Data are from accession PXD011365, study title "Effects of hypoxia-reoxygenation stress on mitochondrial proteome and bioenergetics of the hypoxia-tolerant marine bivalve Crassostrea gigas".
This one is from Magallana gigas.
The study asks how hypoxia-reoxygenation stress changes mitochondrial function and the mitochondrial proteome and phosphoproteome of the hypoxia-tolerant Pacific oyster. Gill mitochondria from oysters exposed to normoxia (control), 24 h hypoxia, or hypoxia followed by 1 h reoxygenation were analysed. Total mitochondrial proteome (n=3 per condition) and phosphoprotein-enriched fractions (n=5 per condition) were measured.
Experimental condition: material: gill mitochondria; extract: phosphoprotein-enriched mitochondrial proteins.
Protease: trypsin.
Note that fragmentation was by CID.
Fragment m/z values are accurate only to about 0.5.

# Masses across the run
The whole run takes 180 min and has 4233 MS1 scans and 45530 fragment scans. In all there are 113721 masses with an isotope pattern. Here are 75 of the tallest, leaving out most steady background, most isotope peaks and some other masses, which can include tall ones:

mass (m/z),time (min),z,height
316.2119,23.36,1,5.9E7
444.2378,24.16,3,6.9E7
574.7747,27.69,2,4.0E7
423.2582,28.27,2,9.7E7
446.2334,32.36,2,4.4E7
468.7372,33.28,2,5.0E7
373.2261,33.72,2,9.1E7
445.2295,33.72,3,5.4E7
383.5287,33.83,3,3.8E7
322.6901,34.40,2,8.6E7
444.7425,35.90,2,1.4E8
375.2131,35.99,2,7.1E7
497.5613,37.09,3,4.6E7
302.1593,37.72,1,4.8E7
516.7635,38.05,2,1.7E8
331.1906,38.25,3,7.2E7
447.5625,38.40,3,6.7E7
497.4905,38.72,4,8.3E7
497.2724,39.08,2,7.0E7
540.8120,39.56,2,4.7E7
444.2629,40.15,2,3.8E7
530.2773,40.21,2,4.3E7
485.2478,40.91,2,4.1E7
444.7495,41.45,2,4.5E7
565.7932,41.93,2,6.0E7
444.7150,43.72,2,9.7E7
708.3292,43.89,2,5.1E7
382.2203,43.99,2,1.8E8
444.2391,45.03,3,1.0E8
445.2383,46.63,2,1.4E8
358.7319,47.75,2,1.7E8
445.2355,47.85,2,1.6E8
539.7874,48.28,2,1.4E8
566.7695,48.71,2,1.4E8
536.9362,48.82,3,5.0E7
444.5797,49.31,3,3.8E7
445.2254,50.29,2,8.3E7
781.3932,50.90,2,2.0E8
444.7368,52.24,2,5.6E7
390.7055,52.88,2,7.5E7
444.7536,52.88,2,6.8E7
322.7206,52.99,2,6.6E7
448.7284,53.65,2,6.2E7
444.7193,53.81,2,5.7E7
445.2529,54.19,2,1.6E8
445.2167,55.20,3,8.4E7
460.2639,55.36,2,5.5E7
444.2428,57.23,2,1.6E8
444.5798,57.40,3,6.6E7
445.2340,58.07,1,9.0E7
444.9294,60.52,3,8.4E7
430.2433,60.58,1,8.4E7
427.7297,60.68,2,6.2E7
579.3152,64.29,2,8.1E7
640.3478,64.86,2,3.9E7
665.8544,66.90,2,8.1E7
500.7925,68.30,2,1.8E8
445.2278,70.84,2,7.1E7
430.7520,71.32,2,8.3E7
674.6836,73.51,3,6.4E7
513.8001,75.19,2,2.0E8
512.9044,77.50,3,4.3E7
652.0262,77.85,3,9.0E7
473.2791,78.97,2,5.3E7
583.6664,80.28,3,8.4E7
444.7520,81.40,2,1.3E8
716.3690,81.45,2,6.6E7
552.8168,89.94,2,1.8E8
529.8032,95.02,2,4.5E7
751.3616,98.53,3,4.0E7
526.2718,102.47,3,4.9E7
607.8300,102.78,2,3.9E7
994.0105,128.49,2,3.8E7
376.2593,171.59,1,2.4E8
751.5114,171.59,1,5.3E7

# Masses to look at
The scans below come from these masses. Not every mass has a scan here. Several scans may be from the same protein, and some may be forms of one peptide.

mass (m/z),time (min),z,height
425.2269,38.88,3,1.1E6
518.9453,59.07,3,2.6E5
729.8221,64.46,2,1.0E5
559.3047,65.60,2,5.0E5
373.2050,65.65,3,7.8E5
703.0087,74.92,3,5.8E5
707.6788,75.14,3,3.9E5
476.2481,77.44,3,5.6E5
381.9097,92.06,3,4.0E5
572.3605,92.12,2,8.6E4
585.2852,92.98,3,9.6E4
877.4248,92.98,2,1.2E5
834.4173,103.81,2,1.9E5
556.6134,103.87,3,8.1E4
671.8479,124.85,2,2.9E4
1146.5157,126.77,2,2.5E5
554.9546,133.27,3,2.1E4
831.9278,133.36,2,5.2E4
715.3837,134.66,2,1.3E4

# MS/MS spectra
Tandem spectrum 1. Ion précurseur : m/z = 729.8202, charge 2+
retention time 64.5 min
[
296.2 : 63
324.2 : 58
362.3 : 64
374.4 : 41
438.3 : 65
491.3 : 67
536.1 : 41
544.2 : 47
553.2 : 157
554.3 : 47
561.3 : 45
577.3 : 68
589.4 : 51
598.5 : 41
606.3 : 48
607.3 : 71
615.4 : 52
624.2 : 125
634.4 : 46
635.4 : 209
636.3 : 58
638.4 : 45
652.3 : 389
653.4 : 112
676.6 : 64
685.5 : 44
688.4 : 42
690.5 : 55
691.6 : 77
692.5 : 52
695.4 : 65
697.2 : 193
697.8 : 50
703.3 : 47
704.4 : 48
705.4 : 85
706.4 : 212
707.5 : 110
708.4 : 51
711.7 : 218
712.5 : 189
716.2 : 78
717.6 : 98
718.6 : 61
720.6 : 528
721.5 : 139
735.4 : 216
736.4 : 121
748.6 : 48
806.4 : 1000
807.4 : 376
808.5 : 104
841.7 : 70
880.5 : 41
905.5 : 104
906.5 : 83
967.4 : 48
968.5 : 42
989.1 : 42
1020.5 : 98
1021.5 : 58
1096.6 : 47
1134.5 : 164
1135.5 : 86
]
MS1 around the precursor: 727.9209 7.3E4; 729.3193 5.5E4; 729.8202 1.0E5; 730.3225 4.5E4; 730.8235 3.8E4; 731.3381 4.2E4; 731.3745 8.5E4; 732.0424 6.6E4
Assignments: -
Candidates, best first: not identified

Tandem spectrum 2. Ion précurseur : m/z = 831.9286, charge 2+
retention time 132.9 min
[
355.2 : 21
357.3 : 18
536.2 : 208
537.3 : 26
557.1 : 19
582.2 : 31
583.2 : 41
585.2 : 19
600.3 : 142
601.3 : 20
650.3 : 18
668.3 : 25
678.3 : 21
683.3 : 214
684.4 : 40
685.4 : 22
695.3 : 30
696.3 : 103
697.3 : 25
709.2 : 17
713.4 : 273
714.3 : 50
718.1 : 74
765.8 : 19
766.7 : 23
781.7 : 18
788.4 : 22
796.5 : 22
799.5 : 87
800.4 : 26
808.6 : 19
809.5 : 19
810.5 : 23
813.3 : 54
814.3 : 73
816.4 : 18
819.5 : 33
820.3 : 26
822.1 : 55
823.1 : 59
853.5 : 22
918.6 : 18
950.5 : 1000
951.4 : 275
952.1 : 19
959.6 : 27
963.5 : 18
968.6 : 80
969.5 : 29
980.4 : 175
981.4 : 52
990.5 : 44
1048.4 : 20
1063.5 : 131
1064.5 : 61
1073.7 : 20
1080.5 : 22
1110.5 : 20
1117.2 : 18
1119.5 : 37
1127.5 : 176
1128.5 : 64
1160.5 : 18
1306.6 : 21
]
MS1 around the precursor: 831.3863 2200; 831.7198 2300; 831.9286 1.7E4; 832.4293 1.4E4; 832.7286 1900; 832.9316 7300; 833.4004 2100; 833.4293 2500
Assignments:
| m/z | ion |
|---|---|
| 536.2 | y4 |
| 683.3 | y5 |
| 796.5 | y6 |
| 853.5 | y7 |
| 950.5 | y8 |
| 1063.5 | y9 |
| 1306.6 | y11 |
| 600.3 | b5 |
| 713.4 | b6 |
| 810.5 | b7 |
| 980.4 | b9 |
| 1127.5 | b10 |
| 582.2 | b5-H2O |
| 583.2 | b5-NH3 |
| 695.3 | b6-H2O |
| 696.3 | b6-NH3 |
| 823.1 | prec-H2O++ |
| 537.3 | y4 13C |
| 601.3 | b5 13C |
| 684.4 | y5 13C |
| 697.3 | b6-NH3 13C |
| 714.3 | b6 13C |
| 951.4 | y8 13C |
| 981.4 | b9 13C |
| 1064.5 | y9 13C |
| 1128.5 | b10 13C |
Candidates, best first:
1. DIQNEIPGLFPYTR (99%)
Protein: methylmalonyl-CoA mutase (CGI_10009501, K1QE55, Magallana gigas)

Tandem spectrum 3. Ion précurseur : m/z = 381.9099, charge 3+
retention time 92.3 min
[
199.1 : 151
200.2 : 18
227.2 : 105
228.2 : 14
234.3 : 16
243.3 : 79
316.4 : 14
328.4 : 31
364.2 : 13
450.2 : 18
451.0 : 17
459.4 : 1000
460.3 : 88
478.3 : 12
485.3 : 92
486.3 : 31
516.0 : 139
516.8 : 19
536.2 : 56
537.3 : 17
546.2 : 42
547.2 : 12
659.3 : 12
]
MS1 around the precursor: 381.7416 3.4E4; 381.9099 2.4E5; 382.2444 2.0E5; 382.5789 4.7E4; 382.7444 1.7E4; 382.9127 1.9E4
Assignments:
| m/z | ion |
|---|---|
| 485.3 | y4 |
| 243.3 | y4++ |
| 328.4 | y6++ |
| 459.4 | y8++ |
| 516.0 | y9++ |
| 227.2 | b2 |
| 546.2 | b5 |
| 199.1 | a2 |
| 486.3 | y4 13C |
| 547.2 | b5 13C |
Candidates, best first:
1. LLFDGIPLKK (99%)
Protein: methylmalonyl-CoA mutase (CGI_10009501, K1QE55, Magallana gigas)

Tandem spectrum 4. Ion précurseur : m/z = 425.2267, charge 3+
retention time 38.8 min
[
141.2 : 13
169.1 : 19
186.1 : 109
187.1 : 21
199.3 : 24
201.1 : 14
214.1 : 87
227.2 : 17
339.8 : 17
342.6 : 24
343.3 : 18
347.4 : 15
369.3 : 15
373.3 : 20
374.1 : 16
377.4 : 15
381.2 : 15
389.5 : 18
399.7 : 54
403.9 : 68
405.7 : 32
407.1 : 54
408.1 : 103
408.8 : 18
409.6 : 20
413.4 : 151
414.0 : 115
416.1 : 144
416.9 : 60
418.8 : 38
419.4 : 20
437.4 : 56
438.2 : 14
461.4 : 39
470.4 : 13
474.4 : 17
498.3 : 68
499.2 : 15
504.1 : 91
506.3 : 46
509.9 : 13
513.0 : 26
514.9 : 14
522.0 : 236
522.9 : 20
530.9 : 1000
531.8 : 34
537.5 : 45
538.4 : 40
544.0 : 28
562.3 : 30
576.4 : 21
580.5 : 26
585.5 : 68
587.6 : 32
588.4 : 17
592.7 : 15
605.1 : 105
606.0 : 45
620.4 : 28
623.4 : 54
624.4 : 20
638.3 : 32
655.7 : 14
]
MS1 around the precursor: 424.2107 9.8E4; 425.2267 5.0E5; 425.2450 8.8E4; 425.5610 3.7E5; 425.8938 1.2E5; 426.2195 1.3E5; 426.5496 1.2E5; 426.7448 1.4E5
Assignments:
| m/z | ion |
|---|---|
| 461.4 | y4 |
| 562.3 | y5 |
| 405.7 | y7++ |
| 530.9 | y9++ |
| 580.5 | y10++ |
| 214.1 | b2 |
| 522.0 | y9-H2O++ |
| 186.1 | a2 |
Candidates, best first:
1. NVIHTFTNTAR (99%)
Protein: NADPH:adrenodoxin oxidoreductase, mitochondrial (CGI_10019176, K1QKS3, Magallana gigas)

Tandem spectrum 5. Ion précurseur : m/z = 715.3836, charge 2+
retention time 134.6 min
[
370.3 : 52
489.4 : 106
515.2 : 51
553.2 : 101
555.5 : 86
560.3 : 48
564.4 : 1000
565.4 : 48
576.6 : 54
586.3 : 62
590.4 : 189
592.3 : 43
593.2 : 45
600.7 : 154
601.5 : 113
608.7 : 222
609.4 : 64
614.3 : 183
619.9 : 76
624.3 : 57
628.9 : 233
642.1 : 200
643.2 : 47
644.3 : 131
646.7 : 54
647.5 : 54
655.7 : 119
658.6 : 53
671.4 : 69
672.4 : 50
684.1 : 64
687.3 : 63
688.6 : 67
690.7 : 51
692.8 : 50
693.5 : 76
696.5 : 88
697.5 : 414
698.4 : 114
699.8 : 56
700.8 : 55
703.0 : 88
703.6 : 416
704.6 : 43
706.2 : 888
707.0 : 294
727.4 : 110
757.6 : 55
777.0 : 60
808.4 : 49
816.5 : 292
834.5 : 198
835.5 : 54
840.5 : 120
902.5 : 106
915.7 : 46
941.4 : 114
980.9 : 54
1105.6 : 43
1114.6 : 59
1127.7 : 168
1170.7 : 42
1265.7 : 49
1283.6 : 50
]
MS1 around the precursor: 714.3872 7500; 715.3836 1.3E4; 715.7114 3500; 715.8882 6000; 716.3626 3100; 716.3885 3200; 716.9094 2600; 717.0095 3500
Assignments:
| m/z | ion |
|---|---|
| 489.4 | y4 |
| 590.4 | y5 |
| 703.6 | y6 |
| 816.5 | y7 |
| 915.7 | y8 |
| 1127.7 | y10 |
| 564.4 | y10++ |
| 628.9 | y11++ |
| 515.2 | b4 |
| 614.3 | b5 |
| 727.4 | b6 |
| 840.5 | b7 |
| 941.4 | b8 |
| 1170.7 | b10 |
| 1283.6 | b11 |
| 555.5 | y10-H2O++ |
| 1265.7 | b11-H2O |
| 586.3 | a5 |
| 706.2 | prec-H2O++ |
| 704.6 | y6 13C |
Candidates, best first:
1. (ac)-MEPDVILTQTIK (99%)
Protein: Transmembrane protein 199 (A0A8W8K573, Magallana gigas)

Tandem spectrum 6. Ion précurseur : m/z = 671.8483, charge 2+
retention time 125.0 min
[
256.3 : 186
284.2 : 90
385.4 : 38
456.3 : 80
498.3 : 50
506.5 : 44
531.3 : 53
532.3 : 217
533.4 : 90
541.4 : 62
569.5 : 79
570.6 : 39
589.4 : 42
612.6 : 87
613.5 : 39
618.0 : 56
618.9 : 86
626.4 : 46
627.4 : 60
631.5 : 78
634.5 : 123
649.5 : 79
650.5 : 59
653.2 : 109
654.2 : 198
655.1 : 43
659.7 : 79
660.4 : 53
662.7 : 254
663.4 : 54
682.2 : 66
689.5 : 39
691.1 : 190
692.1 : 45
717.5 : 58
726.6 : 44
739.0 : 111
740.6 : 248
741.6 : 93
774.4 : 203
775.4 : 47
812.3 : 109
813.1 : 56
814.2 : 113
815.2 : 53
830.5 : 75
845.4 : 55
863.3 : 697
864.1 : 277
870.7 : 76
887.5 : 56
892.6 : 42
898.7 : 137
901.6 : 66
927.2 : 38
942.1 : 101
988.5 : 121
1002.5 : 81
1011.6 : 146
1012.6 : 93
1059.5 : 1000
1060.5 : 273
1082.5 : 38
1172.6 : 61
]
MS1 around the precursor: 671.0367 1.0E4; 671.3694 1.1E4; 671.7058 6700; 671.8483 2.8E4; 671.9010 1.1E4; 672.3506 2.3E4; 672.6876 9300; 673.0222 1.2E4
Assignments:
| m/z | ion |
|---|---|
| 498.3 | y4 |
| 627.4 | y5 |
| 774.4 | y6 |
| 887.5 | y7 |
| 1002.5 | y8 |
| 1059.5 | y9 |
| 1172.6 | y10 |
| 284.2 | b2 |
| 456.3 | b4 |
| 569.5 | b5 |
| 845.4 | b7 |
| 256.3 | a2 |
| 541.4 | a5 |
| 662.7 | prec-H2O++ |
| 570.6 | b5 13C |
| 775.4 | y6 13C |
| 1060.5 | y9 13C |
Candidates, best first:
1. (cam)-IIGDIFEYTSK (85%)
Protein: methylmalonyl-CoA mutase (CGI_10009501, K1QE55, Magallana gigas)

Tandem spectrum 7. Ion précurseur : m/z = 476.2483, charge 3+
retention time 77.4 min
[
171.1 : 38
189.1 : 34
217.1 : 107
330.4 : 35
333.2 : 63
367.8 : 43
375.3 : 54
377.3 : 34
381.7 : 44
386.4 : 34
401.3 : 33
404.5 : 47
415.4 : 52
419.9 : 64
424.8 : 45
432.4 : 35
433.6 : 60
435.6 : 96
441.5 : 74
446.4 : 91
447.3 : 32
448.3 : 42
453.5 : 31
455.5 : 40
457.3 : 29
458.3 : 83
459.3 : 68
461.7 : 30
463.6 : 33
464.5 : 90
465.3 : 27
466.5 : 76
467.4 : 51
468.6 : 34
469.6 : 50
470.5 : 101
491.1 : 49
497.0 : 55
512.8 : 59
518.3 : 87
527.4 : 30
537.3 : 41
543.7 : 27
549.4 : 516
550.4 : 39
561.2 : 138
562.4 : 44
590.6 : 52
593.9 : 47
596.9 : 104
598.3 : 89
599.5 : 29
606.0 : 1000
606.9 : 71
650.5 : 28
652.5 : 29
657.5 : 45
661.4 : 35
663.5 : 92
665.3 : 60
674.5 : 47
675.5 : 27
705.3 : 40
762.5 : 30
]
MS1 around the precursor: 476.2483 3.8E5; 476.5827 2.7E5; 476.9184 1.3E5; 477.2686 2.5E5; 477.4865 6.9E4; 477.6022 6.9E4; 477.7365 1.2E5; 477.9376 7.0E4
Assignments:
| m/z | ion |
|---|---|
| 375.3 | y3 |
| 446.4 | y4 |
| 561.2 | y5 |
| 674.5 | y6 |
| 549.4 | y10++ |
| 606.0 | y11++ |
| 663.5 | y12++ |
| 217.1 | b2 |
| 596.9 | y11-H2O++ |
| 189.1 | a2 |
| 470.5 | prec-H2O+++ |
| 447.3 | y4 13C |
| 562.4 | y5 13C |
| 675.5 | y6 13C |
Candidates, best first:
1. TDISQHALDALSR (99%)
Protein: NADPH:adrenodoxin oxidoreductase, mitochondrial (CGI_10019176, K1QKS3, Magallana gigas)

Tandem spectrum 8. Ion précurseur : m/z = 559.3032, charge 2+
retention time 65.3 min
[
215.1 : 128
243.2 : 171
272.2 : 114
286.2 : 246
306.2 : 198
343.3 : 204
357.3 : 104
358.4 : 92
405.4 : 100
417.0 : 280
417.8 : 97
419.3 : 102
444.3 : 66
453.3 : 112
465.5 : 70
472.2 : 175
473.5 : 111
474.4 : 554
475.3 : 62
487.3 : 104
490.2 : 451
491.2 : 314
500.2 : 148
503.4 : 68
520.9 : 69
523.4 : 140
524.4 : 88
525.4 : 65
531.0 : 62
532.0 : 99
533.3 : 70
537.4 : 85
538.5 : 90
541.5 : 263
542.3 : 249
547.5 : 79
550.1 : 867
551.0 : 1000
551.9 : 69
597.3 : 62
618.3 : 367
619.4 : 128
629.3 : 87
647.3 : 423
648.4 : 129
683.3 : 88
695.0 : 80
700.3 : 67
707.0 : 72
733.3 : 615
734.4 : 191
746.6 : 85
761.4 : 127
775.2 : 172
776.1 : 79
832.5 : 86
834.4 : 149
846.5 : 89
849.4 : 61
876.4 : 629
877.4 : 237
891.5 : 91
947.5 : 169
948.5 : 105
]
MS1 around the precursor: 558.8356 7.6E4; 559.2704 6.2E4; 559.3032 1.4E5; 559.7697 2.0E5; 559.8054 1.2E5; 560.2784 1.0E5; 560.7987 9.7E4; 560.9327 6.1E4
Assignments:
| m/z | ion |
|---|---|
| 272.2 | y2 |
| 343.3 | y3 |
| 490.2 | y4 |
| 618.3 | y5 |
| 733.3 | y6 |
| 832.5 | y7 |
| 417.0 | y7++ |
| 947.5 | y8 |
| 474.4 | y8++ |
| 531.0 | y9++ |
| 286.2 | b3 |
| 500.2 | b5 |
| 846.5 | b8 |
| 357.3 | a4 |
| 550.1 | prec-H2O++ |
| 619.4 | y5 13C |
| 734.4 | y6 13C |
| 948.5 | y8 13C |
Candidates, best first:
1. GLDVDKFAPR (99%)
Protein: methylmalonyl-CoA mutase (CGI_10009501, K1QE55, Magallana gigas)

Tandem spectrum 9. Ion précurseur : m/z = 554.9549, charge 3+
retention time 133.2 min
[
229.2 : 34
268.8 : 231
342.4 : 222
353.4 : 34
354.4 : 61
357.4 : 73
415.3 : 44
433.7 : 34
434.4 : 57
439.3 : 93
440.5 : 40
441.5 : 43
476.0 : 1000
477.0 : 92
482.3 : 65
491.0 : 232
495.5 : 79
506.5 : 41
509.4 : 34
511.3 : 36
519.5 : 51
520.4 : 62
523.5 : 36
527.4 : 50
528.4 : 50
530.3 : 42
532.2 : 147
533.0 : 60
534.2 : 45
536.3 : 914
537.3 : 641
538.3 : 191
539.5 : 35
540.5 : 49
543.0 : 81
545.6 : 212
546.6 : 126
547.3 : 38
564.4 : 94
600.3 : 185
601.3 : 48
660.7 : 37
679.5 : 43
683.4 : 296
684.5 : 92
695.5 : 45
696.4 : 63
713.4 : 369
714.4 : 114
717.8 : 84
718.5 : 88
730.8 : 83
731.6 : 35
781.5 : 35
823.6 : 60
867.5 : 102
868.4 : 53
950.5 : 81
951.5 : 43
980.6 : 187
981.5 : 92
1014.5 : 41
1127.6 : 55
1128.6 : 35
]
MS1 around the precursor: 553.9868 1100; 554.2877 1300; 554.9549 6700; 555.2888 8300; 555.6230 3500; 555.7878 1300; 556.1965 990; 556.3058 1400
The same neutral mass as scan 2, in a different charge state and at about the same time. Recurring here: that scan's b5, b6, b9, b10, y4, y5 and y8.
Assignments:
| m/z | ion |
|---|---|
| 439.3 | y3 |
| 536.3 | y4 |
| 268.8 | y4++ |
| 683.4 | y5 |
| 342.4 | y5++ |
| 950.5 | y8 |
| 476.0 | y8++ |
| 532.2 | y9++ |
| 717.8 | y12++ |
| 229.2 | b2 |
| 600.3 | b5 |
| 713.4 | b6 |
| 867.5 | b8 |
| 434.4 | b8++ |
| 980.6 | b9 |
| 491.0 | b9++ |
| 1127.6 | b10 |
| 564.4 | b10++ |
| 695.5 | b6-H2O |
| 696.4 | b6-NH3 |
| 601.3 | b5 13C |
| 684.5 | y5 13C |
| 714.4 | b6 13C |
| 868.4 | b8 13C |
| 951.5 | y8 13C |
| 981.5 | b9 13C |
| 1128.6 | b10 13C |
Candidates, best first:
1. DIQNEIPGLFPYTR (99%)
Protein: methylmalonyl-CoA mutase (CGI_10009501, K1QE55, Magallana gigas)

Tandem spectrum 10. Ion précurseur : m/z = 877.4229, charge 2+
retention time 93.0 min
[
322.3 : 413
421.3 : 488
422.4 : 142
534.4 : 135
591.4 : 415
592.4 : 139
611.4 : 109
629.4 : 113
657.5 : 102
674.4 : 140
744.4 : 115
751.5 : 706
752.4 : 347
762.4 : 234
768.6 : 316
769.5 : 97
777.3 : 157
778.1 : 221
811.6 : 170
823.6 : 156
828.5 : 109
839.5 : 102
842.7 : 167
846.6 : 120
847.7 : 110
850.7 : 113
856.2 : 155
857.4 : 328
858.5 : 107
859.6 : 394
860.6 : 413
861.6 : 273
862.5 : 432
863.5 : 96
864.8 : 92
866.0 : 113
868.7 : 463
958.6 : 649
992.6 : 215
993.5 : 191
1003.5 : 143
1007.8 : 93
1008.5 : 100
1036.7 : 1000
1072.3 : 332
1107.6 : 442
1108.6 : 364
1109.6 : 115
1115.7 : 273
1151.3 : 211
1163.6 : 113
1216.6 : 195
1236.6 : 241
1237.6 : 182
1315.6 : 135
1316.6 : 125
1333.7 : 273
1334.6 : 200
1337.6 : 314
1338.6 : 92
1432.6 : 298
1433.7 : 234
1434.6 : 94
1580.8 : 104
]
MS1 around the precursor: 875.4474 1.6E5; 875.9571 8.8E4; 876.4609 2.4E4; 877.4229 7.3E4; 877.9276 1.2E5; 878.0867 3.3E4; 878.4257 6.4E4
Assignments:
| m/z | ion |
|---|---|
| 322.3 | y2 |
| 421.3 | y3 |
| 534.4 | y4 |
| 591.4 | y5 |
| 751.5 | y6 |
| 992.6 | y8 |
| 1107.6 | y9 |
| 1236.6 | y10 |
| 1337.6 | y11 |
| 762.4 | b7 |
| 1003.5 | b9 |
| 1163.6 | b10 |
| 1333.7 | b12 |
| 1432.6 | b13 |
| 862.5 | y7-NH3 |
| 629.4 | b6-H2O |
| 744.4 | b7-H2O |
| 857.4 | b8-H2O |
| 1315.6 | b12-H2O |
| 868.7 | prec-H2O++ |
| 422.4 | y3 13C |
| 592.4 | y5 13C |
| 752.4 | y6 13C |
| 858.5 | b8-H2O 13C |
| 863.5 | y7-NH3 13C |
| 1108.6 | y9 13C |
| 1237.6 | y10 13C |
| 1334.6 | b12 13C |
| 1338.6 | y11 13C |
| 1433.7 | b13 13C |
Candidates, best first:
1. VTSETEDIQC(cam)GLVFR (99%)
Protein: a variant or close relative of NADPH:adrenodoxin oxidoreductase, mitochondrial (CGI_10019176, K1QKS3, Magallana gigas)

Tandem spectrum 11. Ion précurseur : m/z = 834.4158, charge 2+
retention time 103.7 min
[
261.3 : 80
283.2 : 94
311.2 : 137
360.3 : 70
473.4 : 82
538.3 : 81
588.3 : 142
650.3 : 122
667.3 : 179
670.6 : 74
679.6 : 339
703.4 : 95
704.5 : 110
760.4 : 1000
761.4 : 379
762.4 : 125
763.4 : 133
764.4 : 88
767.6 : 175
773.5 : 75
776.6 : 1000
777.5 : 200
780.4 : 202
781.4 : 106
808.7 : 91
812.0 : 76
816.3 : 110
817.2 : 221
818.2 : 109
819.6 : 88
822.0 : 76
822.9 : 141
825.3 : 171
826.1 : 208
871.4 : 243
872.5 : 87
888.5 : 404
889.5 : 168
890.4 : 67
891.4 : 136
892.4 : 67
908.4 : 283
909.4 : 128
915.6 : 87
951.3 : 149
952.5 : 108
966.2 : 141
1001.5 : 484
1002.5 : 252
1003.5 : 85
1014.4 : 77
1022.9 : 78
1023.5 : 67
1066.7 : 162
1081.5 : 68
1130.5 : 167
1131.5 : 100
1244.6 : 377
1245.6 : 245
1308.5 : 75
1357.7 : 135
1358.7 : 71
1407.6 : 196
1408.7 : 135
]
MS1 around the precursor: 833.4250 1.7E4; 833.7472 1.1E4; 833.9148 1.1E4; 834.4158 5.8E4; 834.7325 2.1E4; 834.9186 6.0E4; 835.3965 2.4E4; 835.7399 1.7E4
Assignments:
| m/z | ion |
|---|---|
| 261.3 | y2 |
| 360.3 | y3 |
| 473.4 | y4 |
| 588.3 | y5 |
| 703.4 | y6 |
| 760.4 | y7 |
| 888.5 | y8 |
| 1001.5 | y9 |
| 1130.5 | y10 |
| 1244.6 | y11 |
| 1357.7 | y12 |
| 679.6 | y12++ |
| 311.2 | b2 |
| 538.3 | b4 |
| 667.3 | b5 |
| 780.4 | b6 |
| 908.4 | b7 |
| 1308.5 | b11 |
| 1407.6 | b12 |
| 871.4 | y8-NH3 |
| 650.3 | b5-NH3 |
| 763.4 | b6-NH3 |
| 891.4 | b7-NH3 |
| 283.2 | a2 |
| 825.3 | prec-H2O++ |
| 761.4 | y7 13C |
| 781.4 | b6 13C |
| 872.5 | y8-NH3 13C |
| 889.5 | y8 13C |
| 892.4 | b7-NH3 13C |
| 909.4 | b7 13C |
| 1002.5 | y9 13C |
| 1131.5 | y10 13C |
| 1245.6 | y11 13C |
| 1358.7 | y12 13C |
| 1408.7 | b12 13C |
Candidates, best first:
1. FYINELQGDDLVNK (99%)
Protein: NADPH:adrenodoxin oxidoreductase, mitochondrial (CGI_10019176, K1QKS3, Magallana gigas)

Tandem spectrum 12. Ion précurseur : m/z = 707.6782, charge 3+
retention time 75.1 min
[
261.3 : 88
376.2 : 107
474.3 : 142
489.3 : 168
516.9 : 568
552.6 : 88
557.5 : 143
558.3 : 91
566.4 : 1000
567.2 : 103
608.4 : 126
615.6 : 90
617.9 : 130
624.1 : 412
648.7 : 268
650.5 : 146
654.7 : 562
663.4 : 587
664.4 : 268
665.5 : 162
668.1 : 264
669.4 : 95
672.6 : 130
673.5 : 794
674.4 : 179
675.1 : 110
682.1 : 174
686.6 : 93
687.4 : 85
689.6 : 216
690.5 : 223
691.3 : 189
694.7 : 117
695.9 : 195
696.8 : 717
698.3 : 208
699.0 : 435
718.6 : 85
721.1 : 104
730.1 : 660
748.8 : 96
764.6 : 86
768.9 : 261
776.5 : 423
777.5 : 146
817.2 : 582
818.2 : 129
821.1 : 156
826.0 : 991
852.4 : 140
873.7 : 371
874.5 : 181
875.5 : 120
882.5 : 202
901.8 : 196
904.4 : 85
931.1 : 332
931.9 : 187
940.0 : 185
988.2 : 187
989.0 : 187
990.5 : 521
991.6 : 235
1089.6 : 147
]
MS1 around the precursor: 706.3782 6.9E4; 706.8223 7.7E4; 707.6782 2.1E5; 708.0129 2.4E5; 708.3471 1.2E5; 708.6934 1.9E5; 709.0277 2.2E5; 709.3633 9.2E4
Assignments:
| m/z | ion |
|---|---|
| 261.3 | y2 |
| 376.2 | y3 |
| 489.3 | y4 |
| 663.4 | y5 |
| 776.5 | y6 |
| 990.5 | y8 |
| 1089.6 | y9 |
| 901.8 | y15++ |
| 904.4 | b7 |
| 516.9 | b8++ |
| 566.4 | b9++ |
| 624.1 | b10++ |
| 730.1 | b12++ |
| 817.2 | b13++ |
| 873.7 | b14++ |
| 931.1 | b15++ |
| 988.2 | b16++ |
| 673.5 | y11++ or b11++ |
| 664.4 | y5 13C |
| 777.5 | y6 13C |
| 991.6 | y8 13C |
Candidates, best first:
1. YRPTEEQQVDVLC(pam)IDNK (90%)
Protein: a variant or close relative of methylmalonyl-CoA mutase (CGI_10009501, K1QE55, Magallana gigas)

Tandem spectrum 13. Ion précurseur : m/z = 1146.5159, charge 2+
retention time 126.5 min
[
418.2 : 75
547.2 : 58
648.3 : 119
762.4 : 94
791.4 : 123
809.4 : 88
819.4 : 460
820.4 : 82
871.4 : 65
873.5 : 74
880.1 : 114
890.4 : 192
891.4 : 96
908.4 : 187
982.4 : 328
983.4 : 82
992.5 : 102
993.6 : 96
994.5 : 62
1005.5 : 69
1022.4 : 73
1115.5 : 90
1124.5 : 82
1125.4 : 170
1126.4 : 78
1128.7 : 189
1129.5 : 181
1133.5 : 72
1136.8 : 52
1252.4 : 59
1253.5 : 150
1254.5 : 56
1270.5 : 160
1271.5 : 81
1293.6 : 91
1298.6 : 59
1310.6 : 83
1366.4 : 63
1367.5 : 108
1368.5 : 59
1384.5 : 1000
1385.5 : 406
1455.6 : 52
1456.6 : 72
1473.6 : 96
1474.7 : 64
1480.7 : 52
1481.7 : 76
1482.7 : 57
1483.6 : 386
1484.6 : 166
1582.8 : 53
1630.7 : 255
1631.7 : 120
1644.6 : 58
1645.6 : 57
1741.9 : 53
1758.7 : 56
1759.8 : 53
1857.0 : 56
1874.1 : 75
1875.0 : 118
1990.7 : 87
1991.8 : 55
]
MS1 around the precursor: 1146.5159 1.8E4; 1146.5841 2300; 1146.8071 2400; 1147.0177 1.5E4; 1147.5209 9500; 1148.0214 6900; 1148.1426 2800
Assignments: -
Candidates, best first: unassigned

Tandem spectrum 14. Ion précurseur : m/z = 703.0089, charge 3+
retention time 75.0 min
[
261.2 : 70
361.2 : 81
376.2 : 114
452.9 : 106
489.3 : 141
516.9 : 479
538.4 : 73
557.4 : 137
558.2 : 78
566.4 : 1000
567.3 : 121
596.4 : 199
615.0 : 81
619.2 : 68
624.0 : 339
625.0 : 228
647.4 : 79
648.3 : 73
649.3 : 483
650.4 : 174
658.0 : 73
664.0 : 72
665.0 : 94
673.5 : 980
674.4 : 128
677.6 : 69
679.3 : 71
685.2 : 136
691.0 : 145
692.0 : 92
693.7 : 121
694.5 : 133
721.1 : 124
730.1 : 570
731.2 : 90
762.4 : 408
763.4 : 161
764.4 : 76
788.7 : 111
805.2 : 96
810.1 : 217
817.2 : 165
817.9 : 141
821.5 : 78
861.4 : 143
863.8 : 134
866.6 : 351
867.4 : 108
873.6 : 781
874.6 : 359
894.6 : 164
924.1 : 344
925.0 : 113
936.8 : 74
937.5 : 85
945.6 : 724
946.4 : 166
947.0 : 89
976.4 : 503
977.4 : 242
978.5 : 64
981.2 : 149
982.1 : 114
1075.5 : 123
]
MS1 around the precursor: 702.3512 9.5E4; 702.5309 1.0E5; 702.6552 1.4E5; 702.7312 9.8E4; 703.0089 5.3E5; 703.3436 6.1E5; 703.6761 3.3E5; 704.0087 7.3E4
Relative to scan 12, this peptide measures about 14.01 Da lighter. The peaks in common include scan 12's b8++, b9++, b10++, b12++, y2, y3 and y4. Moved by the same mass, divided by the ion's charge: scan 12's b13++ to 810.1, b14++ to 866.6, b15++ to 924.1, b16++ to 981.2, y5 to 649.3.
Assignments:
| m/z | ion |
|---|---|
| 261.2 | y2 |
| 376.2 | y3 |
| 489.3 | y4 |
| 649.3 | y5 |
| 762.4 | y6 |
| 861.4 | y7 |
| 976.4 | y8 |
| 1075.5 | y9 |
| 538.4 | y9++ |
| 894.6 | y15++ |
| 647.4 | b5 |
| 452.9 | b7++ |
| 516.9 | b8++ |
| 566.4 | b9++ |
| 624.0 | b10++ |
| 673.5 | b11++ |
| 730.1 | b12++ |
| 810.1 | b13++ |
| 866.6 | b14++ |
| 924.1 | b15++ |
| 981.2 | b16++ |
| 557.4 | b9-H2O++ |
| 650.4 | y5 13C |
| 763.4 | y6 13C |
| 977.4 | y8 13C |
Candidates, best first:
1. YRPTEEQQVDVLC(cam)IDNK (99%)
Protein: a variant or close relative of methylmalonyl-CoA mutase (CGI_10009501, K1QE55, Magallana gigas)

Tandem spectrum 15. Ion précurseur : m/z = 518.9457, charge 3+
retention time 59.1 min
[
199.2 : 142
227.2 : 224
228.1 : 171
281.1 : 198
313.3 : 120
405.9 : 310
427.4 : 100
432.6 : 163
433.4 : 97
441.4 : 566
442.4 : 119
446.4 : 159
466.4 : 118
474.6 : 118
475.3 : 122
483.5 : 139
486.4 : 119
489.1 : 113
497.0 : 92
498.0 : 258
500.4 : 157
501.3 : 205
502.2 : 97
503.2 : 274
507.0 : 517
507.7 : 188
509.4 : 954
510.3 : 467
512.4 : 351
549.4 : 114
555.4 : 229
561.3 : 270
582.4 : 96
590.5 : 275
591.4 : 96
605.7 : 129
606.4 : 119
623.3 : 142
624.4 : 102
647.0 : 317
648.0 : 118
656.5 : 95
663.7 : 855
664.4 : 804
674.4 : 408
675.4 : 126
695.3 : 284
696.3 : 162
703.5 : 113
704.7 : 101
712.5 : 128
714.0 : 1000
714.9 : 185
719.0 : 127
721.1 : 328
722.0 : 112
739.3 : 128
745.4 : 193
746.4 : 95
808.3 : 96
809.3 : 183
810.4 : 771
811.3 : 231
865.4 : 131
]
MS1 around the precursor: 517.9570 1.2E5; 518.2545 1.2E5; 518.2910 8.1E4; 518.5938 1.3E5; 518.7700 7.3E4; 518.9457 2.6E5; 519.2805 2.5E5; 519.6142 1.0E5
Against scan 7, the neutral mass is about 128.09 Da heavier. The peaks in common include scan 7's y4, y5, y6, y10++ and y12++.
Assignments:
| m/z | ion |
|---|---|
| 446.4 | y4 |
| 561.3 | y5 |
| 674.4 | y6 |
| 745.4 | y7 |
| 549.4 | y10++ |
| 663.7 | y12++ |
| 714.0 | y13++ |
| 810.4 | b7 |
| 405.9 | b7++ |
| 441.4 | b8++ |
| 498.0 | b9++ |
| 555.4 | b10++ |
| 675.4 | y6 13C |
| 746.4 | y7 13C |
| 811.3 | b7 13C |
Candidates, best first:
1. KTDISQHALDALSR (99%)
Protein: NADPH:adrenodoxin oxidoreductase, mitochondrial (CGI_10019176, K1QKS3, Magallana gigas)

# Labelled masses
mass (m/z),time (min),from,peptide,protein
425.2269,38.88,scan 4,NVIHTFTNTAR,"NADPH:adrenodoxin oxidoreductase, mitochondrial (K1QKS3)"
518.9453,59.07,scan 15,KTDISQHALDALSR,"NADPH:adrenodoxin oxidoreductase, mitochondrial (K1QKS3)"
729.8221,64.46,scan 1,unknown,-
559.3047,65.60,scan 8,GLDVDKFAPR,methylmalonyl-CoA mutase (K1QE55)
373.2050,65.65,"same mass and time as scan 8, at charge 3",GLDVDKFAPR,methylmalonyl-CoA mutase (K1QE55)
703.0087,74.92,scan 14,YRPTEEQQVDVLC(cam)IDNK,a variant or close relative of methylmalonyl-CoA mutase (K1QE55)
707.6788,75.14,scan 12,YRPTEEQQVDVLC(pam)IDNK,a variant or close relative of methylmalonyl-CoA mutase (K1QE55)
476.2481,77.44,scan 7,TDISQHALDALSR,"NADPH:adrenodoxin oxidoreductase, mitochondrial (K1QKS3)"
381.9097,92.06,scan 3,LLFDGIPLKK,methylmalonyl-CoA mutase (K1QE55)
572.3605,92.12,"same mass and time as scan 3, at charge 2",LLFDGIPLKK,methylmalonyl-CoA mutase (K1QE55)
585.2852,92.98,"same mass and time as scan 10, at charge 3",VTSETEDIQC(cam)GLVFR,"a variant or close relative of NADPH:adrenodoxin oxidoreductase, mitochondrial (K1QKS3)"
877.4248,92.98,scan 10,VTSETEDIQC(cam)GLVFR,"a variant or close relative of NADPH:adrenodoxin oxidoreductase, mitochondrial (K1QKS3)"
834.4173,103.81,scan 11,FYINELQGDDLVNK,"NADPH:adrenodoxin oxidoreductase, mitochondrial (K1QKS3)"
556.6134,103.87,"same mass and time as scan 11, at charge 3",FYINELQGDDLVNK,"NADPH:adrenodoxin oxidoreductase, mitochondrial (K1QKS3)"
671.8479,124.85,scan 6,(cam)-IIGDIFEYTSK,methylmalonyl-CoA mutase (K1QE55)
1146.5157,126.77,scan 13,unknown,-
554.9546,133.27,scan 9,DIQNEIPGLFPYTR,methylmalonyl-CoA mutase (K1QE55)
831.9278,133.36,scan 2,DIQNEIPGLFPYTR,methylmalonyl-CoA mutase (K1QE55)
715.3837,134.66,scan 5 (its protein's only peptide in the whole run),(ac)-MEPDVILTQTIK,Transmembrane protein 199 (A0A8W8K573) (rests on one peptide)

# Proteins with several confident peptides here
- Scans 2, 3, 6, 8, 9, 12 and 14: 5 peptides of methylmalonyl-CoA mutase (CGI_10009501, K1QE55, Magallana gigas) or of its close relatives.
- Scans 4, 7, 10, 11 and 15: 5 peptides of NADPH:adrenodoxin oxidoreductase, mitochondrial (CGI_10019176, K1QKS3, Magallana gigas) or of its close relatives.